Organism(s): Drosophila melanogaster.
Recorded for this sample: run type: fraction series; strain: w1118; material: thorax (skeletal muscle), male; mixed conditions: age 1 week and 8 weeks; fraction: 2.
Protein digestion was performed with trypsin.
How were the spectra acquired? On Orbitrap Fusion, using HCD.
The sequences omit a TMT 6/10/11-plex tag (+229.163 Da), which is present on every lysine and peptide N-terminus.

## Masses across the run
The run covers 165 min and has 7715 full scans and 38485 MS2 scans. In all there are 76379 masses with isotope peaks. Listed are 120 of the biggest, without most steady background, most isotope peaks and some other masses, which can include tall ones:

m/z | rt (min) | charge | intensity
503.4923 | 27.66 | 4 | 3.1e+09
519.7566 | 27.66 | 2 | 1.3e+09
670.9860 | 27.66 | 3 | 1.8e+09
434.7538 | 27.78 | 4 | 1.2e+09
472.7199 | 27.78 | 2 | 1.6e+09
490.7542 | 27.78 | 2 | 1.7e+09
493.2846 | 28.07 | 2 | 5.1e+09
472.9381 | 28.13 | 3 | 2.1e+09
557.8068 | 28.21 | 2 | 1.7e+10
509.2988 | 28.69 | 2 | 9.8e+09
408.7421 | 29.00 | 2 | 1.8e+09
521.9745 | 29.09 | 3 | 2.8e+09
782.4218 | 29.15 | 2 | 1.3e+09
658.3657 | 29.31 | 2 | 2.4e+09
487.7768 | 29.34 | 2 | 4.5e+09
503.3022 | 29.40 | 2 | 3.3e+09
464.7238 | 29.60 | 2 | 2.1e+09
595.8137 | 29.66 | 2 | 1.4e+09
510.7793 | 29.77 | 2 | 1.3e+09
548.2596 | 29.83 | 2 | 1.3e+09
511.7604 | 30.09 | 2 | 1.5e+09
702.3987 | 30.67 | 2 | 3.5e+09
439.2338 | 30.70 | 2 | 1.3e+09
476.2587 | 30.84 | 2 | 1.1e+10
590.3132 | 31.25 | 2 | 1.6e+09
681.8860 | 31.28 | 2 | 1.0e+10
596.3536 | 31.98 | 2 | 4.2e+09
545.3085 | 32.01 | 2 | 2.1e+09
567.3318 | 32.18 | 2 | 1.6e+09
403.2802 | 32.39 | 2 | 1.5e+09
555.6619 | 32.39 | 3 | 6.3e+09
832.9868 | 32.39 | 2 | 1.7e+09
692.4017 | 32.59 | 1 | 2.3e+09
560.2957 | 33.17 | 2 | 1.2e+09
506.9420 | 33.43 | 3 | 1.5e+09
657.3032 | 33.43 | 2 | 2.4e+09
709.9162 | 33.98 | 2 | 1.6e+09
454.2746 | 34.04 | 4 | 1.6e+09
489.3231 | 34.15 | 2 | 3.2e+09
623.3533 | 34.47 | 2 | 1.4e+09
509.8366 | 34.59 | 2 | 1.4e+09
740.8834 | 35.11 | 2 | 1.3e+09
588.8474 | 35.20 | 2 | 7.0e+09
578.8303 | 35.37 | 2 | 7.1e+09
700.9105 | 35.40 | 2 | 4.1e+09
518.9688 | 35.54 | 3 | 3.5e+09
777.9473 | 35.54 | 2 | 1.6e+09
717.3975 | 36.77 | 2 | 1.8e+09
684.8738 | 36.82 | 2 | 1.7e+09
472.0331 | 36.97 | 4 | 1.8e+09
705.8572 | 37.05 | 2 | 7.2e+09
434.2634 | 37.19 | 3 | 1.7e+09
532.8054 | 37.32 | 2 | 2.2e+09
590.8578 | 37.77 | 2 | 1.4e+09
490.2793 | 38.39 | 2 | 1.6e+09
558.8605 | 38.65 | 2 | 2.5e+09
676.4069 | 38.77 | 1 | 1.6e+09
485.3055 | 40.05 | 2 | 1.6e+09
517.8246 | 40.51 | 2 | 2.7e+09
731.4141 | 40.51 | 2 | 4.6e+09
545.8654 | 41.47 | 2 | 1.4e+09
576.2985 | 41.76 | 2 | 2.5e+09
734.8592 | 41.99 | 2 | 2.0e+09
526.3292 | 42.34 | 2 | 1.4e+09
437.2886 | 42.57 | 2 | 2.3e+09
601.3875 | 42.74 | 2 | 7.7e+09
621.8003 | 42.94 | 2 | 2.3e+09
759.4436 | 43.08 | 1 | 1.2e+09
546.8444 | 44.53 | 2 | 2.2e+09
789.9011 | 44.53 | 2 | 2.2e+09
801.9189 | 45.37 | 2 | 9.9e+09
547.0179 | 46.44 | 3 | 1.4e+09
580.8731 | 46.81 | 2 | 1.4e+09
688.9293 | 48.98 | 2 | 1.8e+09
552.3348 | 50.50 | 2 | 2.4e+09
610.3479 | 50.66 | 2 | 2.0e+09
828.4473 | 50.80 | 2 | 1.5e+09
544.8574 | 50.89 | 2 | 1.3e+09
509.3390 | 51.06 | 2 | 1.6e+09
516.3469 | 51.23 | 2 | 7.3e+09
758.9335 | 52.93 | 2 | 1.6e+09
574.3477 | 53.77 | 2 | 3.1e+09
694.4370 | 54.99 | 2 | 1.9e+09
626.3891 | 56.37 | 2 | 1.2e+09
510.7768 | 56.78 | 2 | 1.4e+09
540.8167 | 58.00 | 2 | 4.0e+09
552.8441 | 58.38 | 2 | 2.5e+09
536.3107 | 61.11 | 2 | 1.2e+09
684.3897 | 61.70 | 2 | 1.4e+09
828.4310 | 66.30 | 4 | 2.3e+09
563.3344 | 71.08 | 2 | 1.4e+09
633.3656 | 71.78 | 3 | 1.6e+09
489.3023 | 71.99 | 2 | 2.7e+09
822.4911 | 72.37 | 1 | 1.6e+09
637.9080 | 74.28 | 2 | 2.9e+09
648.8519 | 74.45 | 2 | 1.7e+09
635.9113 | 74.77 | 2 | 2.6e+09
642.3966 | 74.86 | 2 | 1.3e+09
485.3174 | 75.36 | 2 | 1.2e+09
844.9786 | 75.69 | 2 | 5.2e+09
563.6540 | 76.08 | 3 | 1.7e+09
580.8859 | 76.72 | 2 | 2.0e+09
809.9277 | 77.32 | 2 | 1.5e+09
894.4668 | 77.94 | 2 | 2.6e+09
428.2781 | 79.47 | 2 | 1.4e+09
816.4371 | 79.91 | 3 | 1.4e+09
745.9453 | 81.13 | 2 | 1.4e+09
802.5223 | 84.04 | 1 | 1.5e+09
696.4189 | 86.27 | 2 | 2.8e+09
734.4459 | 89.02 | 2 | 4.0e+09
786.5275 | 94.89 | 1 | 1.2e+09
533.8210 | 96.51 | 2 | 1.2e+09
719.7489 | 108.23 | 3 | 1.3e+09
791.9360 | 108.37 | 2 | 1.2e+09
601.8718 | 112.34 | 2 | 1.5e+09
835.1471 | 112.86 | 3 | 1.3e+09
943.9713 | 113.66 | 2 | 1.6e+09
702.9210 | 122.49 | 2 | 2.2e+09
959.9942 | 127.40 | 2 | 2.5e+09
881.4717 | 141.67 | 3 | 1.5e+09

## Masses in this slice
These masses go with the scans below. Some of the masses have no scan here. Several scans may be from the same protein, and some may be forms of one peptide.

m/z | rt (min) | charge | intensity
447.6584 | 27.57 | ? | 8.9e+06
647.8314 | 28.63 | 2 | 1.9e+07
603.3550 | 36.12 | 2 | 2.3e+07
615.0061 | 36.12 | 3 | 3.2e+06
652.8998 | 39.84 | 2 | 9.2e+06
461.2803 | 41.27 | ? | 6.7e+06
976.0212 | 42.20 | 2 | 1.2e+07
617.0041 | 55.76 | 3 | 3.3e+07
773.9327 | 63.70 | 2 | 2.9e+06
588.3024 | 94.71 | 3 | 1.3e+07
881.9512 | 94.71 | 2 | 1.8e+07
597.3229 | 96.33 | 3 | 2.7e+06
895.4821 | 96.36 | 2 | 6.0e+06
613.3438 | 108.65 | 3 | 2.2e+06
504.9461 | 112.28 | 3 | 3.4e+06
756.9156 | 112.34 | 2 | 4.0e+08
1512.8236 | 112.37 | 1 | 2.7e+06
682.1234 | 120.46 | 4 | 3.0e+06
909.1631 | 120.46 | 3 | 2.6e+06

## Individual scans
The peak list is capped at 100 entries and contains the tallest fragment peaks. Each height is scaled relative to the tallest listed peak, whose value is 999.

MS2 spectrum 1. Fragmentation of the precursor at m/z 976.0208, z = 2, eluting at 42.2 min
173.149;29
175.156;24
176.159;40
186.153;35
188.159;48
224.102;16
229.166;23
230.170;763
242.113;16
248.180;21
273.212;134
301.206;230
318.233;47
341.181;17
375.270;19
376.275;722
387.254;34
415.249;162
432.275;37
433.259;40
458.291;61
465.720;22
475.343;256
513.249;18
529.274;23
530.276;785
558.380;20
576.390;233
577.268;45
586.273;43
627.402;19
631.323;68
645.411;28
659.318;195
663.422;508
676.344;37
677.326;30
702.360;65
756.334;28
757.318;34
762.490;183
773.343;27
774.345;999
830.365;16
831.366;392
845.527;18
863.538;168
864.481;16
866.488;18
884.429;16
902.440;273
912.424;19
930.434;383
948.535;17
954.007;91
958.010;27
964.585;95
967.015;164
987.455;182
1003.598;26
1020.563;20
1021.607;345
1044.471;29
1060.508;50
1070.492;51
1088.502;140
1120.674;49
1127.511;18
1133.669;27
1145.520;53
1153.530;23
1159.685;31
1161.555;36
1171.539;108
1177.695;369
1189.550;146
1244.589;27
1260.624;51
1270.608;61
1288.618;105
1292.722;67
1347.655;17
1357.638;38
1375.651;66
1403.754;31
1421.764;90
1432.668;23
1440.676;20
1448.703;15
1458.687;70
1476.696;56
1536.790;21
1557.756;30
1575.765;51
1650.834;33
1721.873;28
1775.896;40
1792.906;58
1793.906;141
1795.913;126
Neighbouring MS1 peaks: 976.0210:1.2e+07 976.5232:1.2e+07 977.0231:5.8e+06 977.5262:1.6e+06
Matched peaks:
* 376.275 = y(1) +K
* 475.343 = y(2) +V
* 576.390 = y(3) +T
* 663.422 = y(4) +S
* 762.490 = y(5) +V
* 863.538 = y(6) +T
* 964.585 = y(7) +T
* 1021.607 = y(8) +G
* 1120.674 = y(9) +V
* 1177.695 = y(10) +G
* 1292.722 = y(11) +D
* 1421.764 = y(12) +E
* 1536.790 = y(13) +D
* 1650.834 = y(14) +N
* 301.206 = b(1) +A
* 415.249 = b(2) +N
* 530.276 = b(3) +D
* 659.318 = b(4) +E
* 774.345 = b(5) +D
* 831.366 = b(6) +G
* 930.434 = b(7) +V
* 987.455 = b(8) +G
* 1088.502 = b(9) +T
* 1189.550 = b(10) +T
* 1288.618 = b(11) +V
* 1375.651 = b(12) +S
* 1476.696 = b(13) +T
* 1575.765 = b(14) +V
* 558.380 = y(3)-H2O
* 645.411 = y(4)-H2O
* 845.527 = y(6)-H2O
* 1003.598 = y(8)-H2O
* 1159.685 = y(10)-H2O
* 1403.754 = y(12)-H2O
* 513.249 = b(3)-NH3
* 756.334 = b(5)-H2O
* 757.318 = b(5)-NH3
* 912.424 = b(7)-H2O
* 1070.492 = b(9)-H2O
* 1171.539 = b(10)-H2O
* 1270.608 = b(11)-H2O
* 1357.638 = b(12)-H2O
* 1458.687 = b(13)-H2O
* 1557.756 = b(14)-H2O
* 273.212 = a(1)
* 387.254 = a(2)
* 631.323 = a(4)
* 902.440 = a(7)
* 1060.508 = a(9)
* 1161.555 = a(10)
* 1260.624 = a(11)
* 1347.655 = a(12)
* 1448.703 = a(13)
* 967.015 = precursor-H2O++
* 230.170 = intact tag
Candidate: ANDEDGVGTTVSTVK
Est. probability: 99%
Protein: DE-cadherin (shg, Q24298)

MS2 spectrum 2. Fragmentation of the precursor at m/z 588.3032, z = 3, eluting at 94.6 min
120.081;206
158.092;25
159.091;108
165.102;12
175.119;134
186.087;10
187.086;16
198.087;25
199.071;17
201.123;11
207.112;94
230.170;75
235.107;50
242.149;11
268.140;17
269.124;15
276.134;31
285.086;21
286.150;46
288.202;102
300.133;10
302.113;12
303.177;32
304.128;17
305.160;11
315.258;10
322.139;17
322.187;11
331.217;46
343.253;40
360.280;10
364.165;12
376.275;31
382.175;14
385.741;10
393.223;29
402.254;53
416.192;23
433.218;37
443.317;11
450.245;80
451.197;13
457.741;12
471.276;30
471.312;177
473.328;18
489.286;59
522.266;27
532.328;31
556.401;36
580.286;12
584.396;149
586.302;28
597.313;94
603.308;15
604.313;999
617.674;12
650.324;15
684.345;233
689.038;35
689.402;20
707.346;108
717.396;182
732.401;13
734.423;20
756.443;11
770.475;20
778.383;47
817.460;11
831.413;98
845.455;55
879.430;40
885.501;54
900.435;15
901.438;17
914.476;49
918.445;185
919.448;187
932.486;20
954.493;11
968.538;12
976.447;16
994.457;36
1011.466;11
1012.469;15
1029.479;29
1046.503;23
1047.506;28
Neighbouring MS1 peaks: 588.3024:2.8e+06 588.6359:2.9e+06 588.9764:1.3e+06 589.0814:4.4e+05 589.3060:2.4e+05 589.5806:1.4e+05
Matched peaks:
* 175.119 = y(1) +R
* 303.177 = y(2) +Q
* 450.245 = y(3) +F
* 597.313 = y(4) +F
* 684.345 = y(5) +S
* 831.413 = y(6) +F
* 918.445 = y(7) +S
* 1046.503 = y(8) +Q
* 331.217 = b(1) +T
* 402.254 = b(2) +A
* 489.286 = b(3) +S
* 604.313 = b(4) +D
* 717.396 = b(5) +L
* 845.455 = b(6) +Q
* 932.486 = b(7) +S
* 158.092 = y(1)-NH3
* 286.150 = y(2)-NH3
* 433.218 = y(3)-NH3
* 580.286 = y(4)-NH3
* 900.435 = y(7)-H2O
* 1029.479 = y(8)-NH3
* 471.276 = b(3)-H2O
* 586.302 = b(4)-H2O
* 914.476 = b(7)-H2O
* 689.402 = a(5)
* 817.460 = a(6)
* 207.112 = int SF-CO
* 235.107 = int SF
* 242.149 = int LQ
* 276.134 = int FQ
* 304.128 = int SFS-H2O
* 322.139 = int SFS
* 364.165 = int FSF-H2O
* 382.175 = int FSF
* 120.081 = imm F
* 230.170 = intact tag
* 919.448 = y(7) isotope
* 1047.506 = y(8) isotope
Candidate: TASDLQSFSFFQR
Est. probability: 99%
Protein: LD34211p (Ykt6, Q9W3M8)

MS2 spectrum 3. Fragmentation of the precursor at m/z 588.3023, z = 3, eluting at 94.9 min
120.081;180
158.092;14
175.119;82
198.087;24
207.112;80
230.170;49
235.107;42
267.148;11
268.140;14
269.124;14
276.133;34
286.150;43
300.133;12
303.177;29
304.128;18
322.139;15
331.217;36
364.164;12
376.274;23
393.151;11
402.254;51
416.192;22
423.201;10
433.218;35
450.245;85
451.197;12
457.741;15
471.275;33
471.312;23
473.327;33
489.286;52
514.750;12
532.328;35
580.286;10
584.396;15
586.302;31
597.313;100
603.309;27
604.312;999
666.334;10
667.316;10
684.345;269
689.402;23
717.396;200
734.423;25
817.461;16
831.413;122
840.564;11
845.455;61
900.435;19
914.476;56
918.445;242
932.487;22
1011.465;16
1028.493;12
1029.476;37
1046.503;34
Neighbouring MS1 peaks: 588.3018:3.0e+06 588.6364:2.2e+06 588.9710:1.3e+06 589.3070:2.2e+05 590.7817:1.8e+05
Same precursor as scan 2 and at about the same time. The peaks in common include that scan's y(1), y(2), y(3), y(4), y(5), y(6), y(7) and y(8).
Matched peaks:
* 175.119 = y(1) +R
* 303.177 = y(2) +Q
* 450.245 = y(3) +F
* 597.313 = y(4) +F
* 684.345 = y(5) +S
* 831.413 = y(6) +F
* 918.445 = y(7) +S
* 1046.503 = y(8) +Q
* 331.217 = b(1) +T
* 402.254 = b(2) +A
* 489.286 = b(3) +S
* 604.312 = b(4) +D
* 717.396 = b(5) +L
* 845.455 = b(6) +Q
* 932.487 = b(7) +S
* 158.092 = y(1)-NH3
* 286.150 = y(2)-NH3
* 433.218 = y(3)-NH3
* 580.286 = y(4)-NH3
* 666.334 = y(5)-H2O
* 667.316 = y(5)-NH3
* 900.435 = y(7)-H2O
* 1028.493 = y(8)-H2O
* 1029.476 = y(8)-NH3
* 514.750 = y(8)-H2O++
* 471.275 = b(3)-H2O
* 586.302 = b(4)-H2O
* 914.476 = b(7)-H2O
* 689.402 = a(5)
* 817.461 = a(6)
* 207.112 = int SF-CO
* 235.107 = int SF
* 276.133 = int FQ
* 304.128 = int SFS-H2O
* 322.139 = int SFS
* 423.201 = int FFQ
* 120.081 = imm F
* 230.170 = intact tag
Candidate: TASDLQSFSFFQR
Est. probability: 99%
Protein: LD34211p (Ykt6, Q9W3M8)

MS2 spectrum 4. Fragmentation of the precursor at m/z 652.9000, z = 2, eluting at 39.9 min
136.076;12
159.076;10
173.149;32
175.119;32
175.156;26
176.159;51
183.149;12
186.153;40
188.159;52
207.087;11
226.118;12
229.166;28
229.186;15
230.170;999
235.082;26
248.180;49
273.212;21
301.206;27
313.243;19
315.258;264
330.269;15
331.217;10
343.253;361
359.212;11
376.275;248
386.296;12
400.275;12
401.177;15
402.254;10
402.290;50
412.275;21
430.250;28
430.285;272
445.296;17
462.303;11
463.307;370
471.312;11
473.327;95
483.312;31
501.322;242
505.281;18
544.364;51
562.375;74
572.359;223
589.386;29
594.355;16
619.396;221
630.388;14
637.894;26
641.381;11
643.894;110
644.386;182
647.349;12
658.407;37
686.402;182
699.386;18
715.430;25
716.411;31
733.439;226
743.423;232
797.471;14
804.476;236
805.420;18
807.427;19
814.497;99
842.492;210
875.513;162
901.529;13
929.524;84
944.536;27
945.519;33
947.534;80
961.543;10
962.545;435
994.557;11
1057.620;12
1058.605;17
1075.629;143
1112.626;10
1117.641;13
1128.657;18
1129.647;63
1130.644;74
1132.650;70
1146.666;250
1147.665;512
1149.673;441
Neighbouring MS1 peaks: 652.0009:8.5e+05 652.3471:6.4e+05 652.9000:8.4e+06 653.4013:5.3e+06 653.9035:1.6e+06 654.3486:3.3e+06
Matched peaks:
* 376.275 = y(1) +K
* 463.307 = y(2) +S
* 562.375 = y(3) +V
* 619.396 = y(4) +G
* 733.439 = y(5) +N
* 804.476 = y(6) +A
* 875.513 = y(7) +A
* 962.545 = y(8) +S
* 343.253 = b(1) +L
* 430.285 = b(2) +S
* 501.322 = b(3) +A
* 572.359 = b(4) +A
* 686.402 = b(5) +N
* 743.423 = b(6) +G
* 842.492 = b(7) +V
* 929.524 = b(8) +S
* 445.296 = y(2)-H2O
* 544.364 = y(3)-H2O
* 715.430 = y(5)-H2O
* 716.411 = y(5)-NH3
* 944.536 = y(8)-H2O
* 945.519 = y(8)-NH3
* 412.275 = b(2)-H2O
* 483.312 = b(3)-H2O
* 315.258 = a(1)
* 402.290 = a(2)
* 473.327 = a(3)
* 658.407 = a(5)
* 814.497 = a(7)
* 901.529 = a(8)
* 643.894 = precursor-H2O++
* 644.386 = precursor-NH3++
* 159.076 = int SA
* 230.170 = intact tag
Candidate: LSAANGVSK
Est. probability: 99%
Protein: Phosphoglucomutase 1 (Pgm1, Q9VUY9)

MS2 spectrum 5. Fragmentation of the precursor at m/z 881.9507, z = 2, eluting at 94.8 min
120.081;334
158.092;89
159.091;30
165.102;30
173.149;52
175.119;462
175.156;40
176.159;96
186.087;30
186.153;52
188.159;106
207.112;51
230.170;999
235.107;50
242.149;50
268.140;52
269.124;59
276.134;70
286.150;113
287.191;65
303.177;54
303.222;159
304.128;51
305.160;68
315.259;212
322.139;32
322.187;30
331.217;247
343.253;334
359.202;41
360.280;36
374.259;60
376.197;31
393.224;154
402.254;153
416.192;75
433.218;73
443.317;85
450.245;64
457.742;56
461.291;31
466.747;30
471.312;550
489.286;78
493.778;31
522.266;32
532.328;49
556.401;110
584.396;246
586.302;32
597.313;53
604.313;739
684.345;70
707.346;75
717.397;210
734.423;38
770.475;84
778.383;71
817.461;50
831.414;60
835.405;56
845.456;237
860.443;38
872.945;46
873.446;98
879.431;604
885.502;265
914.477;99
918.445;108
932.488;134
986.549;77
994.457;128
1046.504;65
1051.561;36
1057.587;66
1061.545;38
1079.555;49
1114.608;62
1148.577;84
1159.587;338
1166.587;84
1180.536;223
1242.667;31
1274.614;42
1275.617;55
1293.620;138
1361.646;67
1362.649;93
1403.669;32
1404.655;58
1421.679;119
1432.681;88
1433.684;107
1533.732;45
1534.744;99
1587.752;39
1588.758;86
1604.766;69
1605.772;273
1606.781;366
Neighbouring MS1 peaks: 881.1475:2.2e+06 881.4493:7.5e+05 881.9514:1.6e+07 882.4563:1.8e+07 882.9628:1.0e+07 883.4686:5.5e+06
The same neutral mass as scan 2, at another charge and at about the same time. The peaks in common include that scan's y(1), y(2), y(3), y(4), y(5), y(6), y(7) and y(8).
Matched peaks:
* 175.119 = y(1) +R
* 303.177 = y(2) +Q
* 450.245 = y(3) +F
* 597.313 = y(4) +F
* 684.345 = y(5) +S
* 831.414 = y(6) +F
* 918.445 = y(7) +S
* 1046.504 = y(8) +Q
* 1159.587 = y(9) +L
* 1274.614 = y(10) +D
* 1361.646 = y(11) +S
* 1432.681 = y(12) +A
* 331.217 = b(1) +T
* 402.254 = b(2) +A
* 489.286 = b(3) +S
* 604.313 = b(4) +D
* 717.397 = b(5) +L
* 845.456 = b(6) +Q
* 932.488 = b(7) +S
* 1079.555 = b(8) +F
* 1166.587 = b(9) +S
* 158.092 = y(1)-NH3
* 286.150 = y(2)-NH3
* 433.218 = y(3)-NH3
* 586.302 = b(4)-H2O
* 914.477 = b(7)-H2O
* 1061.545 = b(8)-H2O
* 1148.577 = b(9)-H2O
* 303.222 = a(1)
* 374.259 = a(2)
* 461.291 = a(3)
* 817.461 = a(6)
* 1051.561 = a(8)
* 872.945 = precursor-H2O++
* 304.128 = int SFS-H2O
* 322.139 = int SFS
* 120.081 = imm F
* 230.170 = intact tag
* 1275.617 = y(10) isotope
* 1362.649 = y(11) isotope
* 1433.684 = y(12) isotope
Candidate: TASDLQSFSFFQR
Est. probability: 99%
Protein: LD34211p (Ykt6, Q9W3M8)
Probably mixed in: LQIWDTAGQEAFR (2+), giving y(2) 322.187, y(3) 393.224, b(2) 471.312, y(4) 522.266, b(3) 584.396, y(6) 707.346, b(4) 770.475, y(7) 778.383, y(8) 879.431, b(5) 885.502, b(6) 986.549, y(9) 994.457, b(7) 1057.587, b(8) 1114.608, y(10) 1180.536, b(9) 1242.667, y(11) 1293.620, y(12) 1421.679

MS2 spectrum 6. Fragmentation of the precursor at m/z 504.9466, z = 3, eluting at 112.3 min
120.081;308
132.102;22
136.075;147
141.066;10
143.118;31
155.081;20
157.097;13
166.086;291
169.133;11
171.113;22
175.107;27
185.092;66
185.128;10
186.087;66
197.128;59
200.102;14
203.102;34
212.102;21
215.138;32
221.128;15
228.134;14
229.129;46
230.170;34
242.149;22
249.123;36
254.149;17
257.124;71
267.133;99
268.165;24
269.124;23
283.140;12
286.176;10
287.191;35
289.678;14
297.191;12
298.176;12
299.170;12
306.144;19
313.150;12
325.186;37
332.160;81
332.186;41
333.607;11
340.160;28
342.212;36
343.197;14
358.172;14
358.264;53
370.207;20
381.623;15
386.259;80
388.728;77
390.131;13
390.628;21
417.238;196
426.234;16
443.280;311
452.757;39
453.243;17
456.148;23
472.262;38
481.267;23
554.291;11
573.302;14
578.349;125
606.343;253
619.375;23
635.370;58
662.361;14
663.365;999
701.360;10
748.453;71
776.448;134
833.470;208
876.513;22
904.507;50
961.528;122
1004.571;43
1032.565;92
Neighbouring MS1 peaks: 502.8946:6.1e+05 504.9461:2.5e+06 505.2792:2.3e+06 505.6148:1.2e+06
Matched peaks:
* 166.086 = y(1) +F
* 267.133 = y(2) +T
* 481.267 = y(4) +LT
* 287.191 = b(1) +G
* 386.259 = b(2) +V
* 443.280 = b(3) +G
* 606.343 = b(4) +Y
* 663.365 = b(5) +G
* 776.448 = b(6) +L
* 833.470 = b(7) +G
* 904.507 = b(8) +A
* 961.528 = b(9) +G
* 1032.565 = b(10) +A
* 249.123 = y(2)-H2O
* 358.264 = a(2)
* 578.349 = a(4)
* 635.370 = a(5)
* 748.453 = a(6)
* 876.513 = a(8)
* 1004.571 = a(10)
* 143.118 = int GL-CO
* 157.097 = int VG
* 171.113 = int GL
* 175.107 = int TT-CO
* 185.092 = int TT-H2O
* 185.128 = int AL
* 186.087 = int GAG
* 197.128 = int LT-H2O
* 200.102 = int AGA
* 203.102 = int TT
* 215.138 = int LT
* 228.134 = int GLG
* 242.149 = int LGA
* 257.124 = int GAGA
* 268.165 = int ALT-H2O
* 286.176 = int ALT
* 299.170 = int GLGA
* 343.197 = int GALT
* 120.081 = imm F
* 136.075 = imm Y
* 230.170 = intact tag
Candidate: GVGYGLGAGALTTF
Est. probability: 99%
Protein: Muscle LIM protein Mlp84B (Mlp84B, Q24400)

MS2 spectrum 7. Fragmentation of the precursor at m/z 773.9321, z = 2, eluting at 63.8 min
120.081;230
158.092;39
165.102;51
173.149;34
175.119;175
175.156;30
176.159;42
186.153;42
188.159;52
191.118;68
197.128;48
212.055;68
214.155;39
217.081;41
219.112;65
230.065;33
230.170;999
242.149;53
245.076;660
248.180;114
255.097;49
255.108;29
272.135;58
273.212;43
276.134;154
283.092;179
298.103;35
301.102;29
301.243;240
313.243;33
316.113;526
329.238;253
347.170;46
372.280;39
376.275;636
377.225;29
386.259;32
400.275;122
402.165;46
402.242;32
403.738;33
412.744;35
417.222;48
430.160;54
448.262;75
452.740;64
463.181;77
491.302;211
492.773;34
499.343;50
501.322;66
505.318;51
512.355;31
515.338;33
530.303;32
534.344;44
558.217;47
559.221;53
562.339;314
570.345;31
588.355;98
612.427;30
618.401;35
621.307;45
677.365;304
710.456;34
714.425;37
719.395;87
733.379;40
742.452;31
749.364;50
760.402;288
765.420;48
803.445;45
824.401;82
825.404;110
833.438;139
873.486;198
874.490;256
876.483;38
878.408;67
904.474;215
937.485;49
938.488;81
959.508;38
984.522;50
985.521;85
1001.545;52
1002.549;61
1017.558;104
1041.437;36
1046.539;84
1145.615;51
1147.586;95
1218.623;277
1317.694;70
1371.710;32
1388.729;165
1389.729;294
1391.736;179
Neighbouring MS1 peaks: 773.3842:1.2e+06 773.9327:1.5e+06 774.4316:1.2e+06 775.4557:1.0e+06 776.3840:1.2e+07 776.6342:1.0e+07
Matched peaks:
* 175.119 = y(1) +R
* 402.242 = y(3) +LN
* 530.303 = y(4) +Q
* 714.425 = y(6) +AL
* 959.508 = y(8) +MN
* 1046.539 = y(9) +S
* 1147.586 = y(10) +T
* 1218.623 = y(11) +A
* 329.238 = b(1) +V
* 400.275 = b(2) +A
* 501.322 = b(3) +T
* 588.355 = b(4) +S
* 719.395 = b(5) +M
* 833.438 = b(6) +N
* 904.474 = b(7) +A
* 1017.558 = b(8) +L
* 1145.615 = b(9) +Q
* 158.092 = y(1)-NH3
* 272.135 = y(2)-NH3
* 570.345 = b(4)-H2O
* 301.243 = a(1)
* 372.280 = a(2)
* 876.483 = a(7)
* 765.420 = precursor-NH3++
* 230.170 = intact tag
Candidate: VATSMNALQLNR
Est. probability: 99%
Protein: Protein KTI12 homolog (EG:39E1.2, O46079)

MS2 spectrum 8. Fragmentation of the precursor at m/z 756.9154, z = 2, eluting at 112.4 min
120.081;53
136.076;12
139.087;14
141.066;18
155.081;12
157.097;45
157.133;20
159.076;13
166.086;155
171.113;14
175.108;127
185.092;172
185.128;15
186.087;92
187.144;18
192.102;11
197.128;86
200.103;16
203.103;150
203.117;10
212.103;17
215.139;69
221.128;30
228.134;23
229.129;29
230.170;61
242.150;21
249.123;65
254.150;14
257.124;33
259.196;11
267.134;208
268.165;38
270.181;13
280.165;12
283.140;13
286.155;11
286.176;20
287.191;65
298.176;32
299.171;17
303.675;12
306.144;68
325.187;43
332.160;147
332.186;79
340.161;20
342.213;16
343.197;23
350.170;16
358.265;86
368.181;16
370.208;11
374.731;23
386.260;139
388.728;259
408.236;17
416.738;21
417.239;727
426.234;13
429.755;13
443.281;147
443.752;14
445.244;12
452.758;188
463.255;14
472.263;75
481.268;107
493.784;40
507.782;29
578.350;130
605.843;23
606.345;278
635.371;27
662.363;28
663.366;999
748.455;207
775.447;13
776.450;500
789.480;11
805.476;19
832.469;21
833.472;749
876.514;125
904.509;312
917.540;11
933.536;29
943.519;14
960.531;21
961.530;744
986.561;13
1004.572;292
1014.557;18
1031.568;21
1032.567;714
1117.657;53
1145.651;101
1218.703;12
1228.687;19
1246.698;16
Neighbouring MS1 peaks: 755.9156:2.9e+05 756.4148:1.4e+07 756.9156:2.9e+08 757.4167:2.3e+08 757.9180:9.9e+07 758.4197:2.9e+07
The same neutral mass as scan 6, in a different charge state and at about the same time. Shared peaks include that scan's b(6), b(7), b(8), b(9), b(10), y(1), y(2) and y(4).
Matched peaks:
* 166.086 = y(1) +F
* 267.134 = y(2) +T
* 368.181 = y(3) +T
* 481.268 = y(4) +L
* 287.191 = b(1) +G
* 386.260 = b(2) +V
* 443.281 = b(3) +G
* 606.345 = b(4) +Y
* 663.366 = b(5) +G
* 776.450 = b(6) +L
* 833.472 = b(7) +G
* 904.509 = b(8) +A
* 961.530 = b(9) +G
* 1032.567 = b(10) +A
* 1145.651 = b(11) +L
* 1246.698 = b(12) +T
* 249.123 = y(2)-H2O
* 350.170 = y(3)-H2O
* 463.255 = y(4)-H2O
* 943.519 = b(9)-H2O
* 1014.557 = b(10)-H2O
* 1228.687 = b(12)-H2O
* 259.196 = a(1)
* 358.265 = a(2)
* 578.350 = a(4)
* 635.371 = a(5)
* 748.455 = a(6)
* 805.476 = a(7)
* 876.514 = a(8)
* 933.536 = a(9)
* 1004.572 = a(10)
* 1117.657 = a(11)
* 1218.703 = a(12)
* 157.097 = int VG
* 157.133 = int AL-CO
* 171.113 = int GL
* 175.108 = int TT-CO
* 185.092 = int TT-H2O
* 185.128 = int AL
* 186.087 = int GAG
* 187.144 = int LT-CO
* 197.128 = int LT-H2O
* 200.103 = int AGA
* 203.103 = int TT
* 215.139 = int LT
* 228.134 = int GLG
* 242.150 = int LGA
* 257.124 = int GAGA
* 268.165 = int ALT-H2O
* 286.176 = int ALT
* 299.171 = int GLGA
* 343.197 = int GALT
* 120.081 = imm F
* 136.076 = imm Y
* 230.170 = intact tag
Candidate: GVGYGLGAGALTTF
Est. probability: 99%
Protein: Muscle LIM protein Mlp84B (Mlp84B, Q24400)

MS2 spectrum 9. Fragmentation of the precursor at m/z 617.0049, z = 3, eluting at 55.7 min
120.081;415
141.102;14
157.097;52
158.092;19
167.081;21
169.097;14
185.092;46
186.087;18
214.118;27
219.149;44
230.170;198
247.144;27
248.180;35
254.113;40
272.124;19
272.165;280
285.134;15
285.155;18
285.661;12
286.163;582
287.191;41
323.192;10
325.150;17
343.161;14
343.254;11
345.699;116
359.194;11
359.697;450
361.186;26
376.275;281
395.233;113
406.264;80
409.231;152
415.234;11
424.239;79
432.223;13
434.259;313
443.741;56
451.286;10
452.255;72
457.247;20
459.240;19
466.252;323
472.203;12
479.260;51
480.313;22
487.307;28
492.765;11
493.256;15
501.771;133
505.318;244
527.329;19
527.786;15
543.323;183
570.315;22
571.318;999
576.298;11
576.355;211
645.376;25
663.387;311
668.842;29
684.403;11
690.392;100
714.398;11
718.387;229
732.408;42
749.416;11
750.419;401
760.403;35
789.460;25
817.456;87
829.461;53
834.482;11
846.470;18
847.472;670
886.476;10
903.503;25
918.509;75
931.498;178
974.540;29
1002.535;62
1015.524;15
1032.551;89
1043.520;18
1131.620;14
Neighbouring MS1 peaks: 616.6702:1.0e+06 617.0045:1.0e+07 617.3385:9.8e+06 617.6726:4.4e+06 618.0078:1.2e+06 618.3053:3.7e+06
Matched peaks:
* 376.275 = y(1) +K
* 505.318 = y(2) +E
* 576.355 = y(3) +A
* 663.387 = y(4) +S
* 750.419 = y(5) +S
* 847.472 = y(6) +P
* 424.239 = y(6)++
* 918.509 = y(7) +A
* 1032.551 = y(8) +N
* 1131.620 = y(9) +V
* 287.191 = b(1) +G
* 434.259 = b(2) +F
* 571.318 = b(3) +H
* 286.163 = b(3)++
* 718.387 = b(4) +F
* 359.697 = b(4)++
* 817.456 = b(5) +V
* 409.231 = b(5)++
* 931.498 = b(6) +N
* 466.252 = b(6)++
* 1002.535 = b(7) +A
* 501.771 = b(7)++
* 487.307 = y(2)-H2O
* 645.376 = y(4)-H2O
* 323.192 = y(4)-H2O++
* 732.408 = y(5)-H2O
* 829.461 = y(6)-H2O
* 415.234 = y(6)-H2O++
* 1015.524 = y(8)-NH3
* 457.247 = b(6)-H2O++
* 492.765 = b(7)-H2O++
* 493.256 = b(7)-NH3++
* 406.264 = a(2)
* 543.323 = a(3)
* 690.392 = a(4)
* 789.460 = a(5)
* 903.503 = a(6)
* 974.540 = a(7)
* 141.102 = int AP-CO
* 157.097 = int PS-CO
* 158.092 = int NA-CO
* 167.081 = int PS-H2O
* 169.097 = int AP
* 185.092 = int PS
* 186.087 = int NA
* 214.118 = int VN
* 219.149 = int FV-CO
* 247.144 = int FV
* 254.113 = int PSS-H2O
* 272.124 = int PSS
* 285.134 = int FH
* 285.155 = int VNA
* 343.161 = int APSS
* 361.186 = int FVN
* 432.223 = int FVNA
* 472.203 = int PSSAE
* 120.081 = imm F
* 230.170 = intact tag
Candidate: GFHFVNAPSSAEK
Est. probability: 99%
Protein: RE39480p (CG12926, Q8SXZ7)

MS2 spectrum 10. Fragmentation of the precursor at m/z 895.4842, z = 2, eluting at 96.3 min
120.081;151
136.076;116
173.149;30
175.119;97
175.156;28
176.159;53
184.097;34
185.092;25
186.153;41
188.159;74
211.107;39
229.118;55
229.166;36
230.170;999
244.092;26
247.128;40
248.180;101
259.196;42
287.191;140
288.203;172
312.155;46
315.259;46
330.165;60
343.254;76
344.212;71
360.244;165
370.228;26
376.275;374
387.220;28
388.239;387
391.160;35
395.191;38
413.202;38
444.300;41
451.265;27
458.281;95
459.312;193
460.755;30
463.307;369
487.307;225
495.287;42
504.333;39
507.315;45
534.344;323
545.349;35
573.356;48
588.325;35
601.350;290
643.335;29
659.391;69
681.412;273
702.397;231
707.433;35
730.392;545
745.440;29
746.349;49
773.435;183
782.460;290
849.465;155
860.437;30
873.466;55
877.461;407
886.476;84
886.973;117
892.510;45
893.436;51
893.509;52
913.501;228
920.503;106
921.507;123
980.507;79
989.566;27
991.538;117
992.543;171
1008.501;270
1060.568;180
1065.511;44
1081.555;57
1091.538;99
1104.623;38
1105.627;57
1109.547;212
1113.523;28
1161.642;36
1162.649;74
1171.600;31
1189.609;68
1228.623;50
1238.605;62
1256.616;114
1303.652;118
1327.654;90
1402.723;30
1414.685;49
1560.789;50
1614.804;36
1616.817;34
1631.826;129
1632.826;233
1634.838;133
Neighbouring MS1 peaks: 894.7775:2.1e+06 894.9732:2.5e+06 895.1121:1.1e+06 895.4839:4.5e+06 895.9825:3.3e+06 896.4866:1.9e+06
Matched peaks:
* 376.275 = y(1) +K
* 463.307 = y(2) +S
* 534.344 = y(3) +A
* 681.412 = y(4) +F
* 782.460 = y(5) +T
* 913.501 = y(6) +M
* 1060.568 = y(7) +F
* 1189.609 = y(8) +E
* 1303.652 = y(9) +N
* 1402.723 = y(10) +V
* 287.191 = b(1) +G
* 388.239 = b(2) +T
* 487.307 = b(3) +V
* 601.350 = b(4) +N
* 730.392 = b(5) +E
* 877.461 = b(6) +F
* 1008.501 = b(7) +M
* 1109.547 = b(8) +T
* 1256.616 = b(9) +F
* 1327.654 = b(10) +A
* 1414.685 = b(11) +S
* 1171.600 = y(8)-H2O
* 370.228 = b(2)-H2O
* 860.437 = b(6)-NH3
* 1091.538 = b(8)-H2O
* 1238.605 = b(9)-H2O
* 259.196 = a(1)
* 360.244 = a(2)
* 459.312 = a(3)
* 573.356 = a(4)
* 702.397 = a(5)
* 849.465 = a(6)
* 980.507 = a(7)
* 1081.555 = a(8)
* 1228.623 = a(9)
* 886.476 = precursor-H2O++
* 886.973 = precursor-NH3++
* 244.092 = int NE
* 391.160 = int NEF
* 120.081 = imm F
* 230.170 = intact tag
Candidate: GTVNEFMTFASK
Est. probability: 99%
Protein: LD34211p (Ykt6, Q9W3M8)

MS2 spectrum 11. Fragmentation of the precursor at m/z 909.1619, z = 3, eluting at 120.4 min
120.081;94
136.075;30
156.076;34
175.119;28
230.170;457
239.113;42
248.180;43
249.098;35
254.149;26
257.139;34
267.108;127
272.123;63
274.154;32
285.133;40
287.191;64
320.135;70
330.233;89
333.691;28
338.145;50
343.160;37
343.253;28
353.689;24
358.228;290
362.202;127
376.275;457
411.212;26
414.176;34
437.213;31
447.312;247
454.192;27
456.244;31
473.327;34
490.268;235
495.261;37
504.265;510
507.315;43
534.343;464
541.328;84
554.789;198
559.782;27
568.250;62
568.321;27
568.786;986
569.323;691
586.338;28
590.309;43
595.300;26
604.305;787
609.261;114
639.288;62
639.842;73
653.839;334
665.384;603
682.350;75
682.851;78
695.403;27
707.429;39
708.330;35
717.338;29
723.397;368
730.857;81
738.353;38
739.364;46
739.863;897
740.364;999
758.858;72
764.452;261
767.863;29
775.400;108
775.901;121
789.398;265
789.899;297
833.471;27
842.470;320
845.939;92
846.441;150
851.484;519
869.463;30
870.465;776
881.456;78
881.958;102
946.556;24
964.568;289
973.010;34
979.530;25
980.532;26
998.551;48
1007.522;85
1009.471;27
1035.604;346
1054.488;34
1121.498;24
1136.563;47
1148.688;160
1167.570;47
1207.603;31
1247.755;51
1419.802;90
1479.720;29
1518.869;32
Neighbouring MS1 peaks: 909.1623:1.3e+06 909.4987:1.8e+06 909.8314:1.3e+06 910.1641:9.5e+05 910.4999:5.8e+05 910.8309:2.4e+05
Matched peaks:
* 376.275 = y(1) +K
* 447.312 = y(2) +A
* 534.343 = y(3) +S
* 665.384 = y(4) +M
* 764.452 = y(5) +V
* 851.484 = y(6) +S
* 964.568 = y(7) +L
* 1035.604 = y(8) +A
* 1148.688 = y(9) +I
* 1247.755 = y(10) +V
* 1419.802 = y(12) +GD
* 1518.869 = y(13) +V
* 287.191 = b(1) +G
* 358.228 = b(2) +A
* 569.323 = b(4) +PN
* 723.397 = b(6) +PG
* 870.465 = b(7) +F
* 1007.522 = b(8) +H
* 504.265 = b(8)++
* 1136.563 = b(9) +E
* 568.786 = b(9)++
* 1207.603 = b(10) +A
* 604.305 = b(10)++
* 653.839 = b(11)++ +V
* 682.350 = b(12)++ +G
* 739.863 = b(13)++ +D
* 789.398 = b(14)++ +V
* 845.939 = b(15)++ +I
* 881.456 = b(16)++ +A
* 833.471 = y(6)-H2O
* 946.556 = y(7)-H2O
* 495.261 = b(8)-H2O++
* 559.782 = b(9)-H2O++
* 595.300 = b(10)-H2O++
* 730.857 = b(13)-H2O++
* 973.010 = b(18)-NH3++
* 330.233 = a(2)
* 541.328 = a(4)
* 695.403 = a(6)
* 842.470 = a(7)
* 979.530 = a(8)
* 239.113 = int HE-CO
* 249.098 = int HE-H2O
* 257.139 = int FH-CO
* 267.108 = int HE
* 272.123 = int VGD
* 285.133 = int FH
* 320.135 = int HEA-H2O
* 338.145 = int HEA
* 343.160 = int AVGD
* 414.176 = int FHE
* 437.213 = int HEAV
* 568.250 = int PGFHE
* 639.288 = int PGFHEA
* 120.081 = imm F
* 230.170 = intact tag
* 682.851 = b(12)++ isotope
* 740.364 = b(13)++ isotope
* 789.899 = b(14)++ isotope
* 846.441 = b(15)++ isotope
* 881.958 = b(16)++ isotope
* 980.532 = a(8) isotope
Candidate: GAPNPGFHEAVGDVIALSVMSAK
Est. probability: 99%
Protein: Angiotensin-converting enzyme-related protein (Acer, Q9VLJ6)

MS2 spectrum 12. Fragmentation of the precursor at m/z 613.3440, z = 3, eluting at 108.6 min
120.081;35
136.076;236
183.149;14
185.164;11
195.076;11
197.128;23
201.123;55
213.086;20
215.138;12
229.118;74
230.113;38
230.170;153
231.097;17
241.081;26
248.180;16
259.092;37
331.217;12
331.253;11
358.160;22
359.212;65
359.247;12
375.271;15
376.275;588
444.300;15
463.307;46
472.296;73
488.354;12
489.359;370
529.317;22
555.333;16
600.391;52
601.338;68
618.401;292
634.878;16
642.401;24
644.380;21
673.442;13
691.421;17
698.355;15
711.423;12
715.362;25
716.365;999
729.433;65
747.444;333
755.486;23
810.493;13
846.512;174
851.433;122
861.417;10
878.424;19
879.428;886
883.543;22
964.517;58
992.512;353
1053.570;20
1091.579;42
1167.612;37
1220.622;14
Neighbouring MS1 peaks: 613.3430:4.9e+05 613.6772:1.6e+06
Matched peaks:
* 376.275 = y(1) +K
* 489.359 = y(2) +I
* 618.401 = y(3) +E
* 747.444 = y(4) +E
* 846.512 = y(5) +V
* 359.212 = b(1) +E
* 472.296 = b(2) +I
* 601.338 = b(3) +E
* 716.365 = b(4) +D
* 879.428 = b(5) +Y
* 992.512 = b(6) +I
* 1091.579 = b(7) +V
* 1220.622 = b(8) +E
* 359.247 = y(1)-NH3
* 600.391 = y(3)-H2O
* 729.433 = y(4)-H2O
* 698.355 = b(4)-H2O
* 861.417 = b(5)-H2O
* 331.217 = a(1)
* 444.300 = a(2)
* 851.433 = a(5)
* 964.517 = a(6)
* 201.123 = int VE-CO
* 229.118 = int VE
* 231.097 = int EE-CO
* 241.081 = int EE-H2O
* 259.092 = int EE
* 358.160 = int IED
* 136.076 = imm Y
* 230.170 = intact tag
Candidate: EIEDYIVEEIK
Est. probability: 99%
Protein: Apoptosis inhibitor 5 homolog (cass, Q9V431)

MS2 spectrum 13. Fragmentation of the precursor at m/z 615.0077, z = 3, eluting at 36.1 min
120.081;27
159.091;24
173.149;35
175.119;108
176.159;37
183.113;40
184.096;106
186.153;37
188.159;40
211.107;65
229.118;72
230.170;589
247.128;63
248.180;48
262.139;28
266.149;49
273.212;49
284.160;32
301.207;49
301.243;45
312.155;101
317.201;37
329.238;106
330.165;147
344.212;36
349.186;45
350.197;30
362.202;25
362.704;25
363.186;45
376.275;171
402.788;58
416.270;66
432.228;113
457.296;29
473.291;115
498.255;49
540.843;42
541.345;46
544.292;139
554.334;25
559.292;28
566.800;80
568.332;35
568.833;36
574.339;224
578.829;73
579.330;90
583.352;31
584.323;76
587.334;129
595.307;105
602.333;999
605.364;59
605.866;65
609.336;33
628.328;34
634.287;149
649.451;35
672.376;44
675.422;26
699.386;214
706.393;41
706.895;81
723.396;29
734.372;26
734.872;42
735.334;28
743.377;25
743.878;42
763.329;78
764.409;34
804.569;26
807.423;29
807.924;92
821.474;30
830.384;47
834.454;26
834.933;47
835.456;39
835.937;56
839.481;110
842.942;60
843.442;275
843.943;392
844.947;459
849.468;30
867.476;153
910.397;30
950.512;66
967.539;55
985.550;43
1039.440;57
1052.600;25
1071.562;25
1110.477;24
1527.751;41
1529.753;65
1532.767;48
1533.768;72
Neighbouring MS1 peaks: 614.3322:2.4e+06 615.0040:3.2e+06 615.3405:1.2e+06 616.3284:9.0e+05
Matched peaks:
* 376.275 = y(1) +K
* 804.569 = y(3) +AK
* 402.788 = y(3)++
* 540.843 = y(5)++ +FE
* 605.364 = y(6)++ +E
* 706.393 = y(8)++ +SD
* 317.201 = b(1) +S
* 432.228 = b(2) +D
* 634.287 = b(4) +SD
* 763.329 = b(5) +E
* 910.397 = b(6) +F
* 1039.440 = b(7) +E
* 1110.477 = b(8) +A
* 734.372 = b(9)++ +K
* 735.334 = a(5)
* 120.081 = imm F
* 230.170 = intact tag
* 541.345 = y(5)++ isotope
* 605.866 = y(6)++ isotope
* 734.872 = b(9)++ isotope
Candidate: SDSDEFEAKK
Est. probability: 90%
Protein: LP16180p (Q5U137)

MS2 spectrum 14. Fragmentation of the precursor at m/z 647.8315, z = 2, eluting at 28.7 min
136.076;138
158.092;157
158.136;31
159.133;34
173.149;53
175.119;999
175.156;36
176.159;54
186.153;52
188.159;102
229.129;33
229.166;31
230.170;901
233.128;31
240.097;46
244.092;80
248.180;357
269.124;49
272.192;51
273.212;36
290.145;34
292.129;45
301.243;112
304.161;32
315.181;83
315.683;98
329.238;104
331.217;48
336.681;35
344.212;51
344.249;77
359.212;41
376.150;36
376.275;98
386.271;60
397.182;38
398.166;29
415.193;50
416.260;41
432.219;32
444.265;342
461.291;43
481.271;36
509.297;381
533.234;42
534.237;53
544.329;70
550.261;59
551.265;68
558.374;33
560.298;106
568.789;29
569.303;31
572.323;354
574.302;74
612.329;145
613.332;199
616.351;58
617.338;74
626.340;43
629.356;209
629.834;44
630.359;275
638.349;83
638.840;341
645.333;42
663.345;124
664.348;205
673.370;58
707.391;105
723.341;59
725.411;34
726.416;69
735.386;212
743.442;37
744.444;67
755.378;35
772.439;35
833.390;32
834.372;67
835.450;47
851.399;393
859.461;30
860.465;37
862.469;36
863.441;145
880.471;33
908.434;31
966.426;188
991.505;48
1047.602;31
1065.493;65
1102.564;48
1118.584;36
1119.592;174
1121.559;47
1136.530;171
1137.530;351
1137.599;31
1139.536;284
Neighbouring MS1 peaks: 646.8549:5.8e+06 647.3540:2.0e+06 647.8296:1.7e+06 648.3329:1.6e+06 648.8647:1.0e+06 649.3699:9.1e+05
Matched peaks:
* 175.119 = y(1) +R
* 304.161 = y(2) +E
* 432.219 = y(3) +Q
* 723.341 = y(5) +YQ
* 851.399 = y(6) +Q
* 966.426 = y(7) +D
* 329.238 = b(1) +V
* 444.265 = b(2) +D
* 572.323 = b(3) +Q
* 735.386 = b(4) +Y
* 863.441 = b(5) +Q
* 991.505 = b(6) +Q
* 158.092 = y(1)-NH3
* 415.193 = y(3)-NH3
* 833.390 = y(6)-H2O
* 834.372 = y(6)-NH3
* 301.243 = a(1)
* 544.329 = a(3)
* 707.391 = a(4)
* 835.450 = a(5)
* 136.076 = imm Y
* 230.170 = intact tag
Candidate: VDQYQQER
Est. probability: 99%
Protein: Centrocortin, isoform A (Cen, Q9VIK6)

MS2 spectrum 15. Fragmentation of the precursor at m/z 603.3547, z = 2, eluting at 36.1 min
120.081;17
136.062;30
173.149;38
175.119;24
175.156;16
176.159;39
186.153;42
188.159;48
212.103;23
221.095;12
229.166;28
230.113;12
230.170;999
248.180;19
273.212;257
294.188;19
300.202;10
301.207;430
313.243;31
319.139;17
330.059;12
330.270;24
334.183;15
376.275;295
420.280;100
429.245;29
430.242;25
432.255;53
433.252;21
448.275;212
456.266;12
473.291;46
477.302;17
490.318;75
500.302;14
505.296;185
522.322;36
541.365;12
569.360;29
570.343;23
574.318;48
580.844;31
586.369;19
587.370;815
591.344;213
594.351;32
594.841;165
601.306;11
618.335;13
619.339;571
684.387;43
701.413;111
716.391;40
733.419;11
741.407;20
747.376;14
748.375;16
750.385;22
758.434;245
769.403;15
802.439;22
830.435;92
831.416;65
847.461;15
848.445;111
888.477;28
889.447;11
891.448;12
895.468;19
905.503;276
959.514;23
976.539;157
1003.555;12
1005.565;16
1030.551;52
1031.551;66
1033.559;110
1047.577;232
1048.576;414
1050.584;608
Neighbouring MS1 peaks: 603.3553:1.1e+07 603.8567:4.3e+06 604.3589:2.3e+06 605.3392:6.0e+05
Matched peaks:
* 376.275 = y(1) +K
* 490.318 = y(2) +N
* 587.370 = y(3) +P
* 701.413 = y(4) +N
* 758.434 = y(5) +G
* 905.503 = y(6) +F
* 301.207 = b(1) +A
* 448.275 = b(2) +F
* 505.296 = b(3) +G
* 619.339 = b(4) +N
* 716.391 = b(5) +P
* 830.435 = b(6) +N
* 473.291 = y(2)-NH3
* 569.360 = y(3)-H2O
* 570.343 = y(3)-NH3
* 684.387 = y(4)-NH3
* 741.407 = y(5)-NH3
* 888.477 = y(6)-NH3
* 273.212 = a(1)
* 420.280 = a(2)
* 477.302 = a(3)
* 591.344 = a(4)
* 802.439 = a(6)
* 594.351 = precursor-H2O++
* 594.841 = precursor-NH3++
* 212.103 = int NP
* 319.139 = int FGN
* 120.081 = imm F
* 230.170 = intact tag
Candidate: AFGNPNK
Est. probability: 99%
Protein: Glycosaminoglycan xylosylkinase homolog (CG3631, Q95T10) (or a close relative)

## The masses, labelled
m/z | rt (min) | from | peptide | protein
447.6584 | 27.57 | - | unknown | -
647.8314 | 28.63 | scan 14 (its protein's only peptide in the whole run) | VDQYQQER | Cen (rests on one peptide)
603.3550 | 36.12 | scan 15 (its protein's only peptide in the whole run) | AFGNPNK | CG3631 (or a close relative) (rests on one peptide)
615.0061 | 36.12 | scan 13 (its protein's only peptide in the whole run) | SDSDEFEAKK | LP16180p (Q5U137) (rests on one peptide)
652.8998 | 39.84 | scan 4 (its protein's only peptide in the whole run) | LSAANGVSK | Pgm1 (rests on one peptide)
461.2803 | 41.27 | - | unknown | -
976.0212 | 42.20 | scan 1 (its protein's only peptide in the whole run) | ANDEDGVGTTVSTVK | shg (rests on one peptide)
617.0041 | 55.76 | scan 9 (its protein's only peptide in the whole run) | GFHFVNAPSSAEK | RE39480p (Q8SXZ7) (rests on one peptide)
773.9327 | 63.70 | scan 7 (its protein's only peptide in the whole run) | VATSMNALQLNR | EG:39E1.2 (rests on one peptide)
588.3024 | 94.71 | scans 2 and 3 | TASDLQSFSFFQR | Ykt6
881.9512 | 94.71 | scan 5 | TASDLQSFSFFQR | Ykt6
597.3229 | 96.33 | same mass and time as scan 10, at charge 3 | GTVNEFMTFASK | Ykt6
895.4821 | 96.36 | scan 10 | GTVNEFMTFASK | Ykt6
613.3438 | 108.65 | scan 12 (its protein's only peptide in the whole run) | EIEDYIVEEIK | cass (rests on one peptide)
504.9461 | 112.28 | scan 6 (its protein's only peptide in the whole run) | GVGYGLGAGALTTF | Mlp84B (rests on one peptide)
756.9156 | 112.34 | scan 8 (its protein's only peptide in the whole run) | GVGYGLGAGALTTF | Mlp84B (rests on one peptide)
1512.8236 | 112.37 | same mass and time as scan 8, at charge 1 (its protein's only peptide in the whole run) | GVGYGLGAGALTTF | Mlp84B (rests on one peptide)
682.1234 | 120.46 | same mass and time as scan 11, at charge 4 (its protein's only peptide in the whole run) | GAPNPGFHEAVGDVIALSVMSAK | Acer (rests on one peptide)
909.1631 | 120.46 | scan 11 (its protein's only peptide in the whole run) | GAPNPGFHEAVGDVIALSVMSAK | Acer (rests on one peptide)

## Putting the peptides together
- Scans 2, 3, 5 and 10: 2 peptides of LD34211p (Ykt6, Q9W3M8). These scans cover residues 22-46 of its 199 residues.